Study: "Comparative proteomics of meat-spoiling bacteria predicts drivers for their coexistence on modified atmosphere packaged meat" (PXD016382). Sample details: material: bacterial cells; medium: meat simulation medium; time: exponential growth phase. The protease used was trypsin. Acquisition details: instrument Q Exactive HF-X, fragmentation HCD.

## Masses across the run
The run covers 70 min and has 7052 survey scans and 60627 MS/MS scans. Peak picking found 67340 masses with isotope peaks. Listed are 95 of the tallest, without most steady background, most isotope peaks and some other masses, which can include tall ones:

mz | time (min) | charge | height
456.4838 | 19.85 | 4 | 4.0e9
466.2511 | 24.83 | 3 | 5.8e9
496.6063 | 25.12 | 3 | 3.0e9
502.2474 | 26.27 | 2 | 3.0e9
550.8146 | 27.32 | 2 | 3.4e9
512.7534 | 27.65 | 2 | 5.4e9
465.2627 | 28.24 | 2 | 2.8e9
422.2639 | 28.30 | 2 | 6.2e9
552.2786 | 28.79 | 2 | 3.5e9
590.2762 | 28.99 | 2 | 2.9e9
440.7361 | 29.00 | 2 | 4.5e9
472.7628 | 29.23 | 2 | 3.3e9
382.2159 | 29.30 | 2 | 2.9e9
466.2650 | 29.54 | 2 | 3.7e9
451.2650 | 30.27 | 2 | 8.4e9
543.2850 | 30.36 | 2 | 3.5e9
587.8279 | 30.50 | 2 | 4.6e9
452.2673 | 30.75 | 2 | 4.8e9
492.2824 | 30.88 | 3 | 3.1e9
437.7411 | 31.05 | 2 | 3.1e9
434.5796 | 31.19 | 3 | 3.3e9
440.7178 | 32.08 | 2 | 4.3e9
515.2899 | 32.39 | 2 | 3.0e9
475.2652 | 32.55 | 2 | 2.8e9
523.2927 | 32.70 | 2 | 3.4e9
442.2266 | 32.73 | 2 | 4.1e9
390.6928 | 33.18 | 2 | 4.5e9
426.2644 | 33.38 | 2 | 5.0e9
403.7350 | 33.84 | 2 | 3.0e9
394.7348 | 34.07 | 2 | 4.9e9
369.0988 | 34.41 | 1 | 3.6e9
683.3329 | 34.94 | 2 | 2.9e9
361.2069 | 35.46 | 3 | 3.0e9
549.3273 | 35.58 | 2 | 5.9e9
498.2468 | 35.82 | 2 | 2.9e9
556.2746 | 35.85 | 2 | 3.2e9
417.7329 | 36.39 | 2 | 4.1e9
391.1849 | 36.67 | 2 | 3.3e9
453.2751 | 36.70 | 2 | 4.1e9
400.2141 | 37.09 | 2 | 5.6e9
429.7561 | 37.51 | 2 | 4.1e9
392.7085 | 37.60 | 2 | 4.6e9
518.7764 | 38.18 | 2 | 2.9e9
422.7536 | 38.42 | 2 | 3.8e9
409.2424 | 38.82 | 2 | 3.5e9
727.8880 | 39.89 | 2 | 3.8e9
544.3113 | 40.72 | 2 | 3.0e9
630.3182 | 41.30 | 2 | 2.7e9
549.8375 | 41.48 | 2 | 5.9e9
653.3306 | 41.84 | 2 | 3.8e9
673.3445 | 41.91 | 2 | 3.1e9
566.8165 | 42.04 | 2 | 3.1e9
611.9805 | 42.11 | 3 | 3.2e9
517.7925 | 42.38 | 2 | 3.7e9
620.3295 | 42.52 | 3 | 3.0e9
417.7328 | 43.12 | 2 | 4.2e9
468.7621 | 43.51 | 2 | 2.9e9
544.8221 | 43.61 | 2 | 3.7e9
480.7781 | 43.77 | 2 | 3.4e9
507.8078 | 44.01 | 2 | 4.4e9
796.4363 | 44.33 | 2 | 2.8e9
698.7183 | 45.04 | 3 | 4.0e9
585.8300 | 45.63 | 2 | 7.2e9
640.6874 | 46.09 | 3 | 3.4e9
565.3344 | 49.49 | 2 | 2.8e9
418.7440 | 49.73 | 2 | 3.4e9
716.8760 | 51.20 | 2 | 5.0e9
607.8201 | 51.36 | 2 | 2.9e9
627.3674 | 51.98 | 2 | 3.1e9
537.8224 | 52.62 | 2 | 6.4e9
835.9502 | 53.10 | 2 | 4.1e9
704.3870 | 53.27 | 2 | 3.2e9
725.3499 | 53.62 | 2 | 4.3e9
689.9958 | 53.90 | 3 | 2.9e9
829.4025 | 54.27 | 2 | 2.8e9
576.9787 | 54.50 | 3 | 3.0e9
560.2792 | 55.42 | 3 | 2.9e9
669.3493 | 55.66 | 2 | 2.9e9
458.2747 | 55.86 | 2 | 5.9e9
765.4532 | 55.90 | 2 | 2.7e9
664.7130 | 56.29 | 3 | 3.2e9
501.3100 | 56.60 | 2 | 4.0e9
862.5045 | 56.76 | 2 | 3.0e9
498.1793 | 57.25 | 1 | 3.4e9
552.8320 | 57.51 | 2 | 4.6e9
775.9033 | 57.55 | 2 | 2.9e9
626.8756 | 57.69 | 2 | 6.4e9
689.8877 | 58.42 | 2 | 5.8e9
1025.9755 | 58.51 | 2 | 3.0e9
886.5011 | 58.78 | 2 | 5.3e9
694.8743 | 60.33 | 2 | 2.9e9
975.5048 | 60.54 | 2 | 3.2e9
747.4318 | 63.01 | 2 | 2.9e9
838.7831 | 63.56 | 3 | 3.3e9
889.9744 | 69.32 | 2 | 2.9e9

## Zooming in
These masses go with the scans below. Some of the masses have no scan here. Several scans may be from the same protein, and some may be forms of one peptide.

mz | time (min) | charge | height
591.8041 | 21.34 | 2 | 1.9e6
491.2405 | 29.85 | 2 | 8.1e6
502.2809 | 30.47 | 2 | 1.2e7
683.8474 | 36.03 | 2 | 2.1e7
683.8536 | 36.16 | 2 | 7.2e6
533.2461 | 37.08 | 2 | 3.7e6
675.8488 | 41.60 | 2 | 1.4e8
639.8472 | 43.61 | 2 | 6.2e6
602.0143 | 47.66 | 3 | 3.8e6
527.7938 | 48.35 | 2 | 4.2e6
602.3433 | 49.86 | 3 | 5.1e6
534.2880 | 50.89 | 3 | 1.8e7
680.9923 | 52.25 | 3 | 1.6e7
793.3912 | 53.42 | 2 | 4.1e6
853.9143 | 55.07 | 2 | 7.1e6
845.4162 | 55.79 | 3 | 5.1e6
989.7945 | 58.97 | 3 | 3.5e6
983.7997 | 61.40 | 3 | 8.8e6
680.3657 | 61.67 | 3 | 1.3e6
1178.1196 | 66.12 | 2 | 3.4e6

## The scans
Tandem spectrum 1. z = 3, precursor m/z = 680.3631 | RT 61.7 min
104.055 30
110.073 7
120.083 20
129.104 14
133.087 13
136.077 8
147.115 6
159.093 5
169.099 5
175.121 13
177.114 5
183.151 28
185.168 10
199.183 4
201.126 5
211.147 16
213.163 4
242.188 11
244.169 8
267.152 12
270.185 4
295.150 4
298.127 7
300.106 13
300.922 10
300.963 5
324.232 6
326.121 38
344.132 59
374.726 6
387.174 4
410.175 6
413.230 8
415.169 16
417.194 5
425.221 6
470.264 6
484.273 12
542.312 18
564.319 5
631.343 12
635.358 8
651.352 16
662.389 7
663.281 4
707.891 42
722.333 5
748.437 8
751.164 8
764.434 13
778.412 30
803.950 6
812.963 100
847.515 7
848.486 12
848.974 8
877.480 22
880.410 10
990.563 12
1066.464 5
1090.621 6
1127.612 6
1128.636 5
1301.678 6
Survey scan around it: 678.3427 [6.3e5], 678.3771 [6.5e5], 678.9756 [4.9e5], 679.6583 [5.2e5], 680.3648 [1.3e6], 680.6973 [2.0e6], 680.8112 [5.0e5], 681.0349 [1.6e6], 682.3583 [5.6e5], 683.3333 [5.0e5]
ID: (-17.03)-QTMAPILSSHLVFFATHR - firm
Fragment ions:
175.12  y(1) +R
413.23  y(3) +TH
484.27  y(4) +A
631.34  y(5) +F
778.41  y(6) +F
877.48  y(7) +V
990.56  y(8) +L
1127.61  y(9) +H
564.32  y(9)++
1301.68  y(11) +SS
651.35  y(11)++
707.89  y(12)++ +L
764.43  y(13)++ +I
812.96  y(14)++ +P
848.49  y(15)++ +A
344.13  b(3) +(-17.03)-QTM
415.17  b(4) +A
295.15  y(2)-NH3
803.95  y(14)-H2O++
326.12  b(3)-H2O
387.17  a(4)
169.10  internal AP
183.15  internal PI-CO
185.17  internal LV-CO
201.13  internal LS
211.15  internal PI
213.16  internal LV
324.23  internal PIL
425.22  internal LSSH
635.36  internal PILSSH
104.06  immonium M
110.07  immonium H
120.08  immonium F

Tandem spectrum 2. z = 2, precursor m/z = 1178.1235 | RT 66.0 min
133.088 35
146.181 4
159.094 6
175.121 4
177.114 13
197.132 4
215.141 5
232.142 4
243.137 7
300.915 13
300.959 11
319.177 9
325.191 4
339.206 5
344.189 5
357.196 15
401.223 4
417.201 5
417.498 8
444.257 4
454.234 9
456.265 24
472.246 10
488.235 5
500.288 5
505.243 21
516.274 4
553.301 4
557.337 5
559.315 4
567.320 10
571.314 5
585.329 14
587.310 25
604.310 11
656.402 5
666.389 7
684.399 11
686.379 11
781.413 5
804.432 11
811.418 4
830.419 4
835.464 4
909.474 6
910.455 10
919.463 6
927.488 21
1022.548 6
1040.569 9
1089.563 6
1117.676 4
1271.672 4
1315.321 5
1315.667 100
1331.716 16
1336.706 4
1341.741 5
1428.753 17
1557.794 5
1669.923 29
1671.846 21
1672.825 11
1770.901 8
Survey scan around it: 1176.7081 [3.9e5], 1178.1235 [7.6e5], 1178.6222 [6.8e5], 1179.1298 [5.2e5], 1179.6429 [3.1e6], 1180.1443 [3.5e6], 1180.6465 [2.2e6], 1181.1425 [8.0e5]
ID: AGLTELVNELPEGLDSIVGESGR - firm
Fragment ions:
175.12  y(1) +R
232.14  y(2) +G
319.18  y(3) +S
505.24  y(5) +GE
604.31  y(6) +V
804.43  y(8) +SI
919.46  y(9) +D
1089.56  y(11) +GL
1315.67  y(13) +PE
1428.75  y(14) +L
1557.79  y(15) +E
1671.85  y(16) +N
1770.90  y(17) +V
472.25  b(5)
585.33  b(6) +L
684.40  b(7) +V
927.49  b(9) +NE
1040.57  b(10) +L
325.19  b(4)-H2O
454.23  b(5)-H2O
567.32  b(6)-H2O
666.39  b(7)-H2O
781.41  b(8)-NH3
909.47  b(9)-H2O
910.46  b(9)-NH3
1022.55  b(10)-H2O
557.34  a(6)
656.40  a(7)
197.13  internal LT-H2O
215.14  internal LT
243.14  internal EL

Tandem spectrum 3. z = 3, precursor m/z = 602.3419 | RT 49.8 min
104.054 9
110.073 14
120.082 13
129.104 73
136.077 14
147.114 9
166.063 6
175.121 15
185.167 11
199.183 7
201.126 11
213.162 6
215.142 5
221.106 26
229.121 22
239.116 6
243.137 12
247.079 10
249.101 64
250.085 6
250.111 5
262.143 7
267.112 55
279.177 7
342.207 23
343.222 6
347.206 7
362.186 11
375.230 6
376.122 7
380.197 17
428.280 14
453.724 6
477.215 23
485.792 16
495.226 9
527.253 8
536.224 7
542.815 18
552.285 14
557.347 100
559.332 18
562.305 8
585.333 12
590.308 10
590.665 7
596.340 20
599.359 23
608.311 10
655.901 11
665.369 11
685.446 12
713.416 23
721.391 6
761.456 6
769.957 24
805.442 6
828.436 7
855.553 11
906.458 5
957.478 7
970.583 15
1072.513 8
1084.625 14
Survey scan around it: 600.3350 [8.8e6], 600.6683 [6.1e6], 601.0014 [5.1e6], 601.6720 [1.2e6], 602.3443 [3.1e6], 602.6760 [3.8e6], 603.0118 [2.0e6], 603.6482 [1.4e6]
ID: EHLDILNN(+0.98)GLKPLATR - firm
Fragment ions:
175.12  y(1) +R
347.21  y(3) +AT
557.35  y(5) +PL
279.18  y(5)++
685.45  y(6) +K
343.22  y(6)++
855.55  y(8) +GL
428.28  y(8)++
970.58  y(9) +N(+0.98)
485.79  y(9)++
1084.63  y(10) +N
542.82  y(10)++
599.36  y(11)++ +L
655.90  y(12)++ +I
713.42  y(13)++ +D
769.96  y(14)++ +L
559.33  y(15)+++ +H
267.11  b(2) +EH
380.20  b(3) +L
495.23  b(4) +D
608.31  b(5) +I
721.39  b(6) +L
249.10  b(2)-H2O
362.19  b(3)-H2O
477.22  b(4)-H2O
552.29  b(10)-NH3++
239.12  a(2)
596.34  precursor-H2O+++
201.13  internal LD-CO
229.12  internal LD
342.21  internal LDI
110.07  immonium H

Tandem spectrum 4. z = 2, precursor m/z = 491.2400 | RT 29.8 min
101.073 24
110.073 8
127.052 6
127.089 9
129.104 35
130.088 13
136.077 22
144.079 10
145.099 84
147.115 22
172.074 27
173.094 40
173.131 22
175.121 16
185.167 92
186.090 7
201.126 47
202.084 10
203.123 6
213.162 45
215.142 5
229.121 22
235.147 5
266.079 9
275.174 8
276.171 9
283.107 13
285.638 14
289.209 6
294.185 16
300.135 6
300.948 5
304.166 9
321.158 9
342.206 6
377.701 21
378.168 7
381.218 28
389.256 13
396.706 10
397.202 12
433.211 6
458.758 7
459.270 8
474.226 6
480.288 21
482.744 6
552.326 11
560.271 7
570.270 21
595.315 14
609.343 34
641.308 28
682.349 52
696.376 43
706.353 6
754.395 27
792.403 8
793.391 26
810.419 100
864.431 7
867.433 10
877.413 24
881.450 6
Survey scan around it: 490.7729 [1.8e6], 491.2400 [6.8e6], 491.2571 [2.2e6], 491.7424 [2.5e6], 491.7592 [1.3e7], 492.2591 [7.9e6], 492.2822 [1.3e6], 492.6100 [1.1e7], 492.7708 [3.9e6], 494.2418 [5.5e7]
ID: NGQSDVSFK - firm
Fragment ions:
147.12  y(1) +K
294.19  y(2) +F
381.22  y(3) +S
480.29  y(4) +V
595.32  y(5) +D
682.35  y(6) +S
867.43  y(8) +GQ
172.07  b(2) +NG
300.14  b(3) +Q
129.10  y(1)-H2O
130.09  y(1)-NH3
792.40  y(7)-H2O
396.71  y(7)-H2O++
283.11  b(3)-NH3
144.08  a(2)
101.07  immonium Q

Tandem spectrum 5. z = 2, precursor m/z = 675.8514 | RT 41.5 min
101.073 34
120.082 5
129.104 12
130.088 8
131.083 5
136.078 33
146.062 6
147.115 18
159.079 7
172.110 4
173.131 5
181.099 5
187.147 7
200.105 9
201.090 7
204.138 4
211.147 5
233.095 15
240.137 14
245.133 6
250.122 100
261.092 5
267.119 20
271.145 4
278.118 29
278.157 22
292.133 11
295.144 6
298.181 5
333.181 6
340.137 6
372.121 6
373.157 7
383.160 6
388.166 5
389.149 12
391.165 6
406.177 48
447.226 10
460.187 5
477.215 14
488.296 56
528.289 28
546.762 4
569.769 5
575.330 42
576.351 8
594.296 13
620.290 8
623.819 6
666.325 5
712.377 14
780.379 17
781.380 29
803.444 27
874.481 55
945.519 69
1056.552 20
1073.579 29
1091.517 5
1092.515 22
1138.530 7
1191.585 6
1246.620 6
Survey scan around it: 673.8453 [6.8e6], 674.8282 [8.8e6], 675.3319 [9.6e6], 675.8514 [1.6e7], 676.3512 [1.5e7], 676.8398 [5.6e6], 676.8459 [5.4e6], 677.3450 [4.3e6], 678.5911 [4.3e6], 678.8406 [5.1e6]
ID: NYQAAEVSPIMK - firm
Fragment ions:
147.12  y(1) +K
278.16  y(2) +M
488.30  y(4) +PI
575.33  y(5) +S
803.44  y(7) +EV
874.48  y(8) +A
945.52  y(9) +A
1073.58  y(10) +Q
278.12  b(2) +NY
406.18  b(3) +Q
477.22  b(4) +A
129.10  y(1)-H2O
130.09  y(1)-NH3
1056.55  y(10)-NH3
528.29  y(10)-H2O++
261.09  b(2)-NH3
388.17  b(3)-H2O
389.15  b(3)-NH3
460.19  b(4)-NH3
250.12  a(2)
172.11  internal QA-CO
200.11  internal QA
201.09  internal AE
211.15  internal PI
245.13  internal IM
271.15  internal QAA
292.13  internal YQ
298.18  internal SPI
101.07  immonium Q
136.08  immonium Y

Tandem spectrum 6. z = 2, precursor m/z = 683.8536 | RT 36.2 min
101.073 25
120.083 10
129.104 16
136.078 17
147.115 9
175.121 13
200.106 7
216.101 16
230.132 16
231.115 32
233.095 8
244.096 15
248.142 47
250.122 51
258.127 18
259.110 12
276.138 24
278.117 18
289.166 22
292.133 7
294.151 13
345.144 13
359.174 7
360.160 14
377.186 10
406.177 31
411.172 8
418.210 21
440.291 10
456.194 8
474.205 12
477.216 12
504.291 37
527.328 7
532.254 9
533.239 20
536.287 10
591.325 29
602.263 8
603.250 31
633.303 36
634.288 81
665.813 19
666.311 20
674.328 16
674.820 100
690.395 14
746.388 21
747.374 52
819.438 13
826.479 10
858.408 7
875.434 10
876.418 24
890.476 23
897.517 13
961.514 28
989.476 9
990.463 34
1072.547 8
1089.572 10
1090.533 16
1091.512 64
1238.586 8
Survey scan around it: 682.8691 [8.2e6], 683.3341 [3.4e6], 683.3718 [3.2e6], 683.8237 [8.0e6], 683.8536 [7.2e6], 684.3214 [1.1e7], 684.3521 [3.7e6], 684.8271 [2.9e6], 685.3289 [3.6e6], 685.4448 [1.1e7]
Relative to scan 5, the neutral mass is about 16.00 Da heavier. Recurring here: that scan's b(2), b(3), b(4) and y(1). Moved by the same mass: that scan's y(4) to 504.29, y(5) to 591.33, y(7) to 819.44, y(8) to 890.48, y(9) to 961.51.
ID: NYQAAEVSPIM(+15.99)K - good
Fragment ions:
147.12  y(1) +K
294.15  y(2) +M(+15.99)
504.29  y(4) +PI
591.33  y(5) +S
690.40  y(6) +V
819.44  y(7) +E
890.48  y(8) +A
961.51  y(9) +A
1089.57  y(10) +Q
278.12  b(2) +NY
406.18  b(3) +Q
477.22  b(4) +A
129.10  y(1)-H2O
440.29  y(4)-CH4SO
527.33  y(5)-CH4SO
826.48  y(8)-CH4SO
897.52  y(9)-CH4SO
1072.55  y(10)-NH3
536.29  y(10)-H2O++
250.12  a(2)
101.07  immonium Q
136.08  immonium Y

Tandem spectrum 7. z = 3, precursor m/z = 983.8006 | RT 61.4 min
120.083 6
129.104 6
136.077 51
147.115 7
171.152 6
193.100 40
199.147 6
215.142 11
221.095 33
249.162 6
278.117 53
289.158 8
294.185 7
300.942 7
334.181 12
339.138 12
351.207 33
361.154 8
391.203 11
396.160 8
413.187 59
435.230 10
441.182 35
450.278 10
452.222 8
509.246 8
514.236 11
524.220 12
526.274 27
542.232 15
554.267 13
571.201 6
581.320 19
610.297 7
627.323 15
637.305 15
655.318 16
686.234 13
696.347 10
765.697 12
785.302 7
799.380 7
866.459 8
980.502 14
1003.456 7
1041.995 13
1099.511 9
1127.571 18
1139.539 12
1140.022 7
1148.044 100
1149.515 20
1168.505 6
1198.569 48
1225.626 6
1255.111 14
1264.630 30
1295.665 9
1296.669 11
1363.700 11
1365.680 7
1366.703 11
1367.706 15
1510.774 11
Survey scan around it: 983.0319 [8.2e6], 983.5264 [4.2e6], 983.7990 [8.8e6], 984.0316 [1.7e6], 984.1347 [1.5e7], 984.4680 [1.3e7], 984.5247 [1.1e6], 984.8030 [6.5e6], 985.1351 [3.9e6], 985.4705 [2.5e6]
ID: GYGYITPDDGGEDVFVHFNGIDMVGFK - firm
Fragment ions:
147.12  y(1) +K
294.19  y(2) +F
351.21  y(3) +G
450.28  y(4) +V
581.32  y(5) +M
696.35  y(6) +D
866.46  y(8) +GI
980.50  y(9) +N
1127.57  y(10) +F
1264.63  y(11) +H
1363.70  y(12) +V
1510.77  y(13) +F
1042.00  y(19)++
1099.51  y(20)++ +D
1148.04  y(21)++ +P
1198.57  y(22)++ +T
1255.11  y(23)++ +I
221.10  b(2) +GY
278.12  b(3) +G
441.18  b(4) +Y
554.27  b(5) +I
655.32  b(6) +T
129.10  y(1)-H2O
334.18  y(3)-NH3
637.31  b(6)-H2O
193.10  a(2)
413.19  a(4)
526.27  a(5)
627.32  a(6)
215.14  internal IT
435.23  internal GYIT
120.08  immonium F
136.08  immonium Y

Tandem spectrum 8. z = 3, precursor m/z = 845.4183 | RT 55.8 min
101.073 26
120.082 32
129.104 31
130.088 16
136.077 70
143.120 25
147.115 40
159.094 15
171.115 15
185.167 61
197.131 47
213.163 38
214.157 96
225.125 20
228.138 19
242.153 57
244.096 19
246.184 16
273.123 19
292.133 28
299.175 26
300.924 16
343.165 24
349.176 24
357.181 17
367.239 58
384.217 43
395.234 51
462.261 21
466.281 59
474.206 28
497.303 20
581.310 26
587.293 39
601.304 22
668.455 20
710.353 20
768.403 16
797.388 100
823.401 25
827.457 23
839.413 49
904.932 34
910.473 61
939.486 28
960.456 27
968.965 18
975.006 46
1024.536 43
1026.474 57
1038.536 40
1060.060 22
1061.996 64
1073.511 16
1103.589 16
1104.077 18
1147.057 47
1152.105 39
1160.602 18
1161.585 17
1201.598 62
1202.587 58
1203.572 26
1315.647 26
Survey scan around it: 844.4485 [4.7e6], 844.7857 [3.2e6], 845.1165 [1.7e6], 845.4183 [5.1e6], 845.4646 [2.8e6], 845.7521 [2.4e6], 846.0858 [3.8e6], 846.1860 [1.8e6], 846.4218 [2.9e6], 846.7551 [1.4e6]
ID: QLGLADQYSDEIYQISEDYRK - firm
Fragment ions:
147.12  y(1) +K
466.28  y(3) +YR
581.31  y(4) +D
710.35  y(5) +E
797.39  y(6) +S
910.47  y(7) +I
1038.54  y(8) +Q
1201.60  y(9) +Y
601.30  y(9)++
823.40  y(13)++
904.93  y(14)++ +Y
968.97  y(15)++ +Q
1026.47  y(16)++ +D
1062.00  y(17)++ +A
1147.06  y(19)++ +GL
242.15  b(2) +QL
299.18  b(3) +G
129.10  y(1)-H2O
130.09  y(1)-NH3
960.46  y(15)-NH3++
225.13  b(2)-NH3
395.23  b(4)-NH3
1073.51  b(10)-H2O
101.07  a(1)
214.16  a(2)
839.41  precursor-H2O+++
143.12  internal LG-CO
171.12  internal LG
244.10  internal DQ
292.13  internal QY
357.18  internal GLAD
136.08  immonium Y

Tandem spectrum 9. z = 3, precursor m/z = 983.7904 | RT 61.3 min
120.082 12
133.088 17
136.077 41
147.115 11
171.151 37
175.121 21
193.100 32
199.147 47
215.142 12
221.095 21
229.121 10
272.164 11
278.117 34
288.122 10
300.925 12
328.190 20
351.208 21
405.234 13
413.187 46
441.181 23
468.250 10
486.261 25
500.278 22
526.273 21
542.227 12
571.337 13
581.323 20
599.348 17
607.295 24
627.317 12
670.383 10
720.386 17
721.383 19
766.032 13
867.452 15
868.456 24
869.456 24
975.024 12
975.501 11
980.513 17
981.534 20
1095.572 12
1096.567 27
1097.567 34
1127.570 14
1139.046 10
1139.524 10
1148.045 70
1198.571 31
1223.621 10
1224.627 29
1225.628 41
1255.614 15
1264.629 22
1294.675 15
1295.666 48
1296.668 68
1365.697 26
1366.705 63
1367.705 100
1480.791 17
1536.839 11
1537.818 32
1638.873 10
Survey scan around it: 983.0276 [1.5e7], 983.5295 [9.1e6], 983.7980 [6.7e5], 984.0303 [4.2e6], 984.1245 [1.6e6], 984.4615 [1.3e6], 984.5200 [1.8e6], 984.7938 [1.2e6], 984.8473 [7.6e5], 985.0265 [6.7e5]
Same precursor as scan 7 and at about the same time. Recurring here: scan 7's b(4), y(1), y(3), y(5), y(10), y(11), y(21)++ and y(22)++.
ID: GYGYITPDDGGEDVFVHFNGIDMVGFK - good
Fragment ions:
147.12  y(1) +K
351.21  y(3) +GF
581.32  y(5) +MV
1127.57  y(10)
1264.63  y(11) +H
1148.05  y(21)++
1198.57  y(22)++ +T
221.10  b(2) +GY
278.12  b(3) +G
441.18  b(4) +Y
1139.52  y(21)-NH3++
193.10  a(2)
413.19  a(4)
120.08  immonium F
136.08  immonium Y
Another precursor seems to contribute: VVETGIAAQDLFLSDMVR, 2+, precursor 982.53. Ions: y(1) 175.12, b(2) 199.15, b(3) 328.19, y(3) 405.23, b(5) 486.26, b(6) 599.35, y(5) 607.30, b(7) 670.38, y(7) 867.45, y(9) 1095.57, y(10) 1223.62, y(12) 1365.70

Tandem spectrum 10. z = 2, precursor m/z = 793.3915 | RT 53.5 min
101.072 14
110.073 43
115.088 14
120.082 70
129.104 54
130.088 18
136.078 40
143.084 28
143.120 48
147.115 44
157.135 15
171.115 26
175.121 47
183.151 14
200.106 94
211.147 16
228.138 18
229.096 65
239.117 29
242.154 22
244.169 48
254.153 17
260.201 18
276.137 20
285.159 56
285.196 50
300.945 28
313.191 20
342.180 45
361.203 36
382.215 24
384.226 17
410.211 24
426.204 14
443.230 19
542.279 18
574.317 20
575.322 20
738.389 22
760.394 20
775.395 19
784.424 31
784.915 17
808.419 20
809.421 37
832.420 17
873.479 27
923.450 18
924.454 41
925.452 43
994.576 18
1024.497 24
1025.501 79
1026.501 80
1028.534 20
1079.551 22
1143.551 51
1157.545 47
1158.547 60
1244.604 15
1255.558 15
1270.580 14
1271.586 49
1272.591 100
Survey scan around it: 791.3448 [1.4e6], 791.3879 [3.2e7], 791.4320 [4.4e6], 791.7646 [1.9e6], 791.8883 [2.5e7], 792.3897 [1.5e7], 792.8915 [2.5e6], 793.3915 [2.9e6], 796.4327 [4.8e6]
ID: NNLTPDVM(+15.99)DFYLK - good
Fragment ions:
147.12  y(1) +K
260.20  y(2) +L
1143.55  y(9)
1244.60  y(10) +T
229.10  b(2) +NN
342.18  b(3) +L
443.23  b(4) +T
129.10  y(1)-H2O
130.09  y(1)-NH3
1079.55  y(9)-CH4SO
426.20  b(4)-NH3
120.08  immonium F
136.08  immonium Y

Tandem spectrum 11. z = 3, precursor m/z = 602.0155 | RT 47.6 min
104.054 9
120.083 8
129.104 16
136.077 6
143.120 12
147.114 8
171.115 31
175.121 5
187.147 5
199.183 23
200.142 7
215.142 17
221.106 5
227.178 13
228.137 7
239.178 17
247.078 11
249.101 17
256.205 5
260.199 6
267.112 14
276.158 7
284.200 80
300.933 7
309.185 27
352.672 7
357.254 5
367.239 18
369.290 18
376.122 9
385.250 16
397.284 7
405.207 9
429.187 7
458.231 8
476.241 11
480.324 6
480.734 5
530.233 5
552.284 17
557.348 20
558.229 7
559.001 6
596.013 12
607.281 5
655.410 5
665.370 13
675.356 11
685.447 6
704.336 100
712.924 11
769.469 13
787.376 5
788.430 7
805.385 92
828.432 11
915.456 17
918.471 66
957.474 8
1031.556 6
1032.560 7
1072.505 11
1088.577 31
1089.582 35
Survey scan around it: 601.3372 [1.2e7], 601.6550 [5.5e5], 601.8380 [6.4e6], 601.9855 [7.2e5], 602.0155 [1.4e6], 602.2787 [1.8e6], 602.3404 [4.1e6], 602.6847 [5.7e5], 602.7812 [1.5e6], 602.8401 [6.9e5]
Relative to scan 3, this peptide measures about 0.98 Da lighter. Shared peaks include scan 3's b(2), y(1), y(5) and y(6). Moved by the same mass, divided by the ion's charge: that scan's y(12)++ to 655.41, y(13)++ to 712.92, y(14)++ to 769.47, y(15)+++ to 559.00.
ID: EHLDILNNGLKPLATR - good
Fragment ions:
175.12  y(1) +R
557.35  y(5)
685.45  y(6) +K
655.41  y(12)++
712.92  y(13)++ +D
769.47  y(14)++ +L
559.00  y(15)+++ +H
267.11  b(2) +EH
249.10  b(2)-H2O
596.01  precursor-H2O+++
Another precursor seems to contribute: IGIITPMAEEK, 2+, precursor 601.34. Ions: y(1) 147.11, b(2) 171.12, y(2) 276.16, b(3) 284.20, b(4) 397.28, y(4) 476.24, y(5) 607.28, y(6) 704.34, y(7) 805.39, y(8) 918.47, y(9) 1031.56, y(10) 1088.58

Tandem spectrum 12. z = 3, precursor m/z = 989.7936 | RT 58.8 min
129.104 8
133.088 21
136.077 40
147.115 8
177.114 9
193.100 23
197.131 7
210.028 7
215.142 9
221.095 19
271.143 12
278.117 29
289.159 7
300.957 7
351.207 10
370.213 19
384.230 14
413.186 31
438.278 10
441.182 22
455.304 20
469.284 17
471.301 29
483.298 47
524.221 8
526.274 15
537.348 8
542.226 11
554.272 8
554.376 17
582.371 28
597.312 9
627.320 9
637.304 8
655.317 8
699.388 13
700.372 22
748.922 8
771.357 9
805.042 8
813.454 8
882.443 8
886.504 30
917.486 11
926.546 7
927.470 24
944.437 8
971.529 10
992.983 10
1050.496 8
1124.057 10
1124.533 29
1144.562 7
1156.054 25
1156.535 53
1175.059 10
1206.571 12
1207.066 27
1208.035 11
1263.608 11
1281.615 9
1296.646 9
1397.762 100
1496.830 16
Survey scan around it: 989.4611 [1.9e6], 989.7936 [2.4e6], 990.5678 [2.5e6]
ID: GYGYITPDDGGEDVFVHFN(+0.98)GIDM(+15.99)VGFK as its M+1 isotope - good
Fragment ions:
147.12  y(1) +K
351.21  y(3) +GF
597.31  y(5) +M(+15.99)V
882.44  y(8) +GID
1144.56  y(10) +FN(+0.98)
1281.62  y(11) +H
992.98  y(18)++
1050.50  y(19)++ +D
1156.54  y(21)++ +PD
1207.07  y(22)++ +T
221.10  b(2) +GY
278.12  b(3) +G
441.18  b(4) +Y
554.27  b(5) +I
655.32  b(6) +T
129.10  y(1)-H2O
1263.61  y(11)-H2O
1124.53  y(21)-CH4SO++
1175.06  y(22)-CH4SO++
637.30  b(6)-H2O
193.10  a(2)
413.19  a(4)
526.27  a(5)
627.32  a(6)
136.08  immonium Y

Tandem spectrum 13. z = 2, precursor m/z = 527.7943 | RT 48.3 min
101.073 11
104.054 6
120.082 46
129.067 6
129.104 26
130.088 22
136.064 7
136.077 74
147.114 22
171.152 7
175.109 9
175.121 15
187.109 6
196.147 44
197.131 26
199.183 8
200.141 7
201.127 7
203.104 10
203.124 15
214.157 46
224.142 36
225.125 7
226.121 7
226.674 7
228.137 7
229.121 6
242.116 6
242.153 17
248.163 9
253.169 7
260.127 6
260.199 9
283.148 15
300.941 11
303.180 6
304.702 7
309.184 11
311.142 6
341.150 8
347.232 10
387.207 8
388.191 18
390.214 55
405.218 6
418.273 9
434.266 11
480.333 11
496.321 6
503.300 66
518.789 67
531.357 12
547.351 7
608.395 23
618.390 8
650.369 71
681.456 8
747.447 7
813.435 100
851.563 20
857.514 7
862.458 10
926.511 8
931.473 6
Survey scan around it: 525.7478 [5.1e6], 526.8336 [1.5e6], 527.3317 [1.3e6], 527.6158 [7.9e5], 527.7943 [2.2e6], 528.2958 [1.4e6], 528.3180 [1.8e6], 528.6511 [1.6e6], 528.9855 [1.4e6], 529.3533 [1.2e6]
ID: QLYFLSQR - firm
Fragment ions:
175.12  y(1) +R
303.18  y(2) +Q
390.21  y(3) +S
503.30  y(4) +L
650.37  y(5) +F
813.44  y(6) +Y
926.51  y(7) +L
242.15  b(2) +QL
405.22  b(3) +Y
224.14  b(2)-H2O
225.13  b(2)-NH3
387.21  b(3)-H2O
388.19  b(3)-NH3
862.46  b(7)-H2O
101.07  a(1)
214.16  a(2)
518.79  precursor-H2O++
201.13  internal LS
283.15  internal YF-CO
311.14  internal YF
120.08  immonium F
136.08  immonium Y
Another precursor seems to contribute: LRPLQIDEAISVTK, 3+, precursor 528.32. Ions: y(1) 147.11, y(2) 248.16, y(3) 347.23, y(4) 434.27, b(4) 480.33, y(5) 547.35, b(5) 608.40, y(6) 618.39

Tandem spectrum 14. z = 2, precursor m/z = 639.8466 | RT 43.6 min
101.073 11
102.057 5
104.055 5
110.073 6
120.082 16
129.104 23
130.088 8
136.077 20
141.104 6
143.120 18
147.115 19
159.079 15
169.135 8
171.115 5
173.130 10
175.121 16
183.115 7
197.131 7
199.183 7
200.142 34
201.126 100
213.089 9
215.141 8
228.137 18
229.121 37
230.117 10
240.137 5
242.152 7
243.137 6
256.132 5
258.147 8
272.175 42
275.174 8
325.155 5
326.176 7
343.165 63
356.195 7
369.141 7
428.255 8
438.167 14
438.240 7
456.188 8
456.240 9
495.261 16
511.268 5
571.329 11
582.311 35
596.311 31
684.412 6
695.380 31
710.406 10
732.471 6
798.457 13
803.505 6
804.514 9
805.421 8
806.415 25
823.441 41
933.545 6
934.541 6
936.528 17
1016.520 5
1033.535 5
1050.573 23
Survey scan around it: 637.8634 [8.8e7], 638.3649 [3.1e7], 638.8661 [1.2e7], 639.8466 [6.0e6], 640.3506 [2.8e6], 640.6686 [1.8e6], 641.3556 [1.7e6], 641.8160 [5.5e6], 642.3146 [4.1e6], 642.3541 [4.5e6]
ID: DINIQVTGYQK - firm
Fragment ions:
147.12  y(1) +K
275.17  y(2) +Q
438.24  y(3) +Y
495.26  y(4) +G
596.31  y(5) +T
695.38  y(6) +V
823.44  y(7) +Q
936.53  y(8) +I
1050.57  y(9) +N
229.12  b(2) +DI
343.17  b(3) +N
129.10  y(1)-H2O
130.09  y(1)-NH3
258.15  y(2)-NH3
806.42  y(7)-NH3
1033.54  y(9)-NH3
325.16  b(3)-H2O
201.13  a(2)
159.08  internal TG
200.14  internal IN-CO
228.14  internal IN
242.15  internal IQ
356.20  internal NIQ
101.07  immonium Q
136.08  immonium Y

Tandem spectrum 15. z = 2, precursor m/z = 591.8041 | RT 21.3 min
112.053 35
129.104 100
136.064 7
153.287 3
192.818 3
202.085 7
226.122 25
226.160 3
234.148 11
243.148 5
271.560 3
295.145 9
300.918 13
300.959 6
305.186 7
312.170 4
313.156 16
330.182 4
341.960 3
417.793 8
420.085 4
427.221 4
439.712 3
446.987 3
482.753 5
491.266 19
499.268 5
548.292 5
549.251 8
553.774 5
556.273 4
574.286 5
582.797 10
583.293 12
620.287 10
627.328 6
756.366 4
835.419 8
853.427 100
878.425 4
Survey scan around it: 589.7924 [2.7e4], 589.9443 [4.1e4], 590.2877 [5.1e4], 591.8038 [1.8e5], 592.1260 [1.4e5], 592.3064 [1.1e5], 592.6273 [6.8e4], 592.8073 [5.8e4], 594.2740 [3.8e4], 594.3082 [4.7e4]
ID: none found

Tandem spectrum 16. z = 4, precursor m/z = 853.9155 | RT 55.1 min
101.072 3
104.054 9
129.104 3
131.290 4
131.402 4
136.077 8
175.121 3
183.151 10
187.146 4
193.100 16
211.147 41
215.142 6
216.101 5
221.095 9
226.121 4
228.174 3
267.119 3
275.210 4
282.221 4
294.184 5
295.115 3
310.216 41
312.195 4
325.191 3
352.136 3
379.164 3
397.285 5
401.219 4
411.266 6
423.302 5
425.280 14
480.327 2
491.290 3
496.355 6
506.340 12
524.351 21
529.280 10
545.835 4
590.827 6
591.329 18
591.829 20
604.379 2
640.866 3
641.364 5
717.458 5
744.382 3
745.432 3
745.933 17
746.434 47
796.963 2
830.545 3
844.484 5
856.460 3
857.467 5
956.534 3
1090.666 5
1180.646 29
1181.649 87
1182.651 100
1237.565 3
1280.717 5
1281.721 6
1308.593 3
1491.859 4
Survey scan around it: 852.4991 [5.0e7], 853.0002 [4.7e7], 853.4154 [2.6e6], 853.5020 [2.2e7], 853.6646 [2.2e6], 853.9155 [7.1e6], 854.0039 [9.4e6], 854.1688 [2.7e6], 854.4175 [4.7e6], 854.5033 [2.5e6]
ID: unidentified

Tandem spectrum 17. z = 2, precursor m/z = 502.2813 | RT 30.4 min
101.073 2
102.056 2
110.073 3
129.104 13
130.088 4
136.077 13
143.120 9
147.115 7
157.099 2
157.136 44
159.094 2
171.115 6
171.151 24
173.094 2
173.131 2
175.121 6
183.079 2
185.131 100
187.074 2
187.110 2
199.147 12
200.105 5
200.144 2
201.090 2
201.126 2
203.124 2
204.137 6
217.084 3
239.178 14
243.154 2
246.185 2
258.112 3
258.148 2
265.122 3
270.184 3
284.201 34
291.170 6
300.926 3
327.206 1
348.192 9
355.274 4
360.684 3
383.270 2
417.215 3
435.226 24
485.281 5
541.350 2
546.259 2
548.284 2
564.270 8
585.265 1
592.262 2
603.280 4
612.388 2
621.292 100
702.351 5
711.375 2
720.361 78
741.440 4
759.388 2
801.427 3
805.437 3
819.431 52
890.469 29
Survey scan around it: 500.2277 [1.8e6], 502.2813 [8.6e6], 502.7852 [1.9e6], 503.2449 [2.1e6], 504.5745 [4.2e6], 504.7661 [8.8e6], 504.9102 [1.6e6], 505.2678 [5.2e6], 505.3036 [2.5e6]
ID: IAVVGESGSGK - firm
Fragment ions:
147.12  y(1) +K
204.14  y(2) +G
291.17  y(3) +S
348.19  y(4) +G
435.23  y(5) +S
564.27  y(6) +E
621.29  y(7) +G
720.36  y(8) +V
360.68  y(8)++
819.43  y(9) +V
890.47  y(10) +A
185.13  b(2) +IA
284.20  b(3) +V
383.27  b(4) +V
129.10  y(1)-H2O
130.09  y(1)-NH3
187.11  y(2)-NH3
417.22  y(5)-H2O
546.26  y(6)-H2O
603.28  y(7)-H2O
702.35  y(8)-H2O
801.43  y(9)-H2O
157.14  a(2)
355.27  a(4)
143.12  internal AV-CO
157.10  internal VG
171.12  internal AV
171.15  internal VV-CO
187.07  internal GE
199.15  internal VV
217.08  internal ES
270.18  internal AVV
327.21  internal AVVG
102.06  immonium E

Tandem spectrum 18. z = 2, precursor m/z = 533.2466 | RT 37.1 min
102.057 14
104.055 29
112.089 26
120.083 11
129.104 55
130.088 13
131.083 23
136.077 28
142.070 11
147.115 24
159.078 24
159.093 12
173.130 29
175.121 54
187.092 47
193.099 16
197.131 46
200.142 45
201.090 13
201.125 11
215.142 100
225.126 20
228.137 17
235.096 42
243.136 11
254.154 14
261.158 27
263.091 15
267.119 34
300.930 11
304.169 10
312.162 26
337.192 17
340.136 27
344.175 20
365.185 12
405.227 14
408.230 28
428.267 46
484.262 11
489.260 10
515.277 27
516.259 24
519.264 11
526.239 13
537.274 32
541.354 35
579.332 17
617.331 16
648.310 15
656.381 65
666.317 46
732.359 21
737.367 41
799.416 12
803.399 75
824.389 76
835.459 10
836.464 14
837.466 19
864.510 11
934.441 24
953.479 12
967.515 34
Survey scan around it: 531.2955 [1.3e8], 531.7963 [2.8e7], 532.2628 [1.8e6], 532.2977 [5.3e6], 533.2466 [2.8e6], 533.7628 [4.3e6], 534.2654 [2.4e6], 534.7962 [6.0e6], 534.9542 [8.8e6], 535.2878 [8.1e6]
ID: MMADEIAER - firm
Fragment ions:
175.12  y(1) +R
304.17  y(2) +E
617.33  y(5) +EIA
732.36  y(6) +D
803.40  y(7) +A
934.44  y(8) +M
263.09  b(2) +MM
235.10  a(2)
102.06  immonium E
104.06  immonium M
112.09  immonium R-NH3

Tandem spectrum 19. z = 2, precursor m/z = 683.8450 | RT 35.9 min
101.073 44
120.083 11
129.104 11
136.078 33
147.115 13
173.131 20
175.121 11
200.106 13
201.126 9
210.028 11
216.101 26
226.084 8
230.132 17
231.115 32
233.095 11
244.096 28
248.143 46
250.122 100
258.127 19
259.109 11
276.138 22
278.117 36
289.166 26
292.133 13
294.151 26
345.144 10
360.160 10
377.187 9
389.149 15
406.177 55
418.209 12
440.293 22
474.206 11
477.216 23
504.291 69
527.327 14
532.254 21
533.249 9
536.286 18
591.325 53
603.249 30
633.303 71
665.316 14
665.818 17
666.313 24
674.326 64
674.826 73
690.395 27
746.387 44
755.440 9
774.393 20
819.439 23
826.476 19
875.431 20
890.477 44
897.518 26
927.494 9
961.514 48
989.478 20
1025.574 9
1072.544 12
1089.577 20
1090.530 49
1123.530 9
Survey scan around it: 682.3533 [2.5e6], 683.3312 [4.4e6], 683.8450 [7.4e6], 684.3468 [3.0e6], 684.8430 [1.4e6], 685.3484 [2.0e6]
Same precursor as scan 6 and at about the same time. The peaks in common include that scan's y(2), y(4), y(5), y(6), y(7), y(8), y(9) and y(10).
ID: NYQAAEVSPIM(+15.99)K - firm
Fragment ions:
147.12  y(1) +K
294.15  y(2) +M(+15.99)
504.29  y(4) +PI
591.33  y(5) +S
690.40  y(6) +V
819.44  y(7) +E
890.48  y(8) +A
961.51  y(9) +A
1089.58  y(10) +Q
278.12  b(2) +NY
406.18  b(3) +Q
477.22  b(4) +A
129.10  y(1)-H2O
440.29  y(4)-CH4SO
527.33  y(5)-CH4SO
755.44  y(7)-CH4SO
826.48  y(8)-CH4SO
897.52  y(9)-CH4SO
1025.57  y(10)-CH4SO
1072.54  y(10)-NH3
536.29  y(10)-H2O++
389.15  b(3)-NH3
250.12  a(2)
200.11  internal QA
292.13  internal YQ
101.07  immonium Q
136.08  immonium Y
Another precursor seems to contribute: QFTNEITNENR, 2+, precursor 683.33. Ions: y(1) 175.12, b(2) 276.14, y(2) 289.17, b(3) 377.19, y(3) 418.21, y(4) 532.25, y(5) 633.30, y(6) 746.39, y(7) 875.43, y(8) 989.48, y(9) 1090.53

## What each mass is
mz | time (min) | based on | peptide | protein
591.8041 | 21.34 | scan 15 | no label | -
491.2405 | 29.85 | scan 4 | NGQSDVSFK | msrA
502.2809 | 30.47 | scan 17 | IAVVGESGSGK | cydD
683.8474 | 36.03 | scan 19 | NYQAAEVSPIM(+15.99)K | Cold-shock protein (A0AB35FXI5)
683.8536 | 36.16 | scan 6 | NYQAAEVSPIM(+15.99)K | Cold-shock protein (A0AB35FXI5)
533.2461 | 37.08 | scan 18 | MMADEIAER | acpP
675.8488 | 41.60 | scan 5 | NYQAAEVSPIMK | Cold-shock protein (A0AB35FXI5)
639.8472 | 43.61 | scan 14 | DINIQVTGYQK | cydD
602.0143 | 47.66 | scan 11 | EHLDILNNGLKPLATR | msrA
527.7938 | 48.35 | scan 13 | QLYFLSQR | msrA
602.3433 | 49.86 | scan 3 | EHLDILNN(+0.98)GLKPLATR | msrA
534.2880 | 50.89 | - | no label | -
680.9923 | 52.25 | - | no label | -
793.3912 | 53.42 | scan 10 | NNLTPDVM(+15.99)DFYLK | msrA
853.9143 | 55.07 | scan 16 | no label | -
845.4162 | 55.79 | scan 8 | QLGLADQYSDEIYQISEDYRK | cydD
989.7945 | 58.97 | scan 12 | GYGYITPDDGGEDVFVHFN(+0.98)GIDM(+15.99)VGFK as its M+1 isotope | Cold-shock protein (A0AB35FXI5)
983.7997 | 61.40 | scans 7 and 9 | GYGYITPDDGGEDVFVHFNGIDMVGFK | Cold-shock protein (A0AB35FXI5)
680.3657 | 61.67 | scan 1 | (-17.03)-QTMAPILSSHLVFFATHR | cydD
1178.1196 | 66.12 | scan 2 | AGLTELVNELPEGLDSIVGESGR | cydD

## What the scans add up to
- Scans 1, 2, 8, 14 and 17: 5 peptides of Thiol reductant ABC exporter subunit CydD (cydD, A0AB35G0I5). These scans cover residues 208-228, 350-371, 445-467 and 510-527 of its 572 residues.
- Scans 3, 4, 10, 11 and 13: 4 peptides of Peptide methionine sulfoxide reductase MsrA (msrA, A0AB35G0R9). These scans cover residues 34-71 and 255-262 of its 273 residues.
- Scans 5, 6, 7, 9, 12 and 19: 2 peptides of Cold-shock protein (KII88_01060, A0AB35FXI5). These scans cover residues 14-40 and 58-69 of its 74 residues.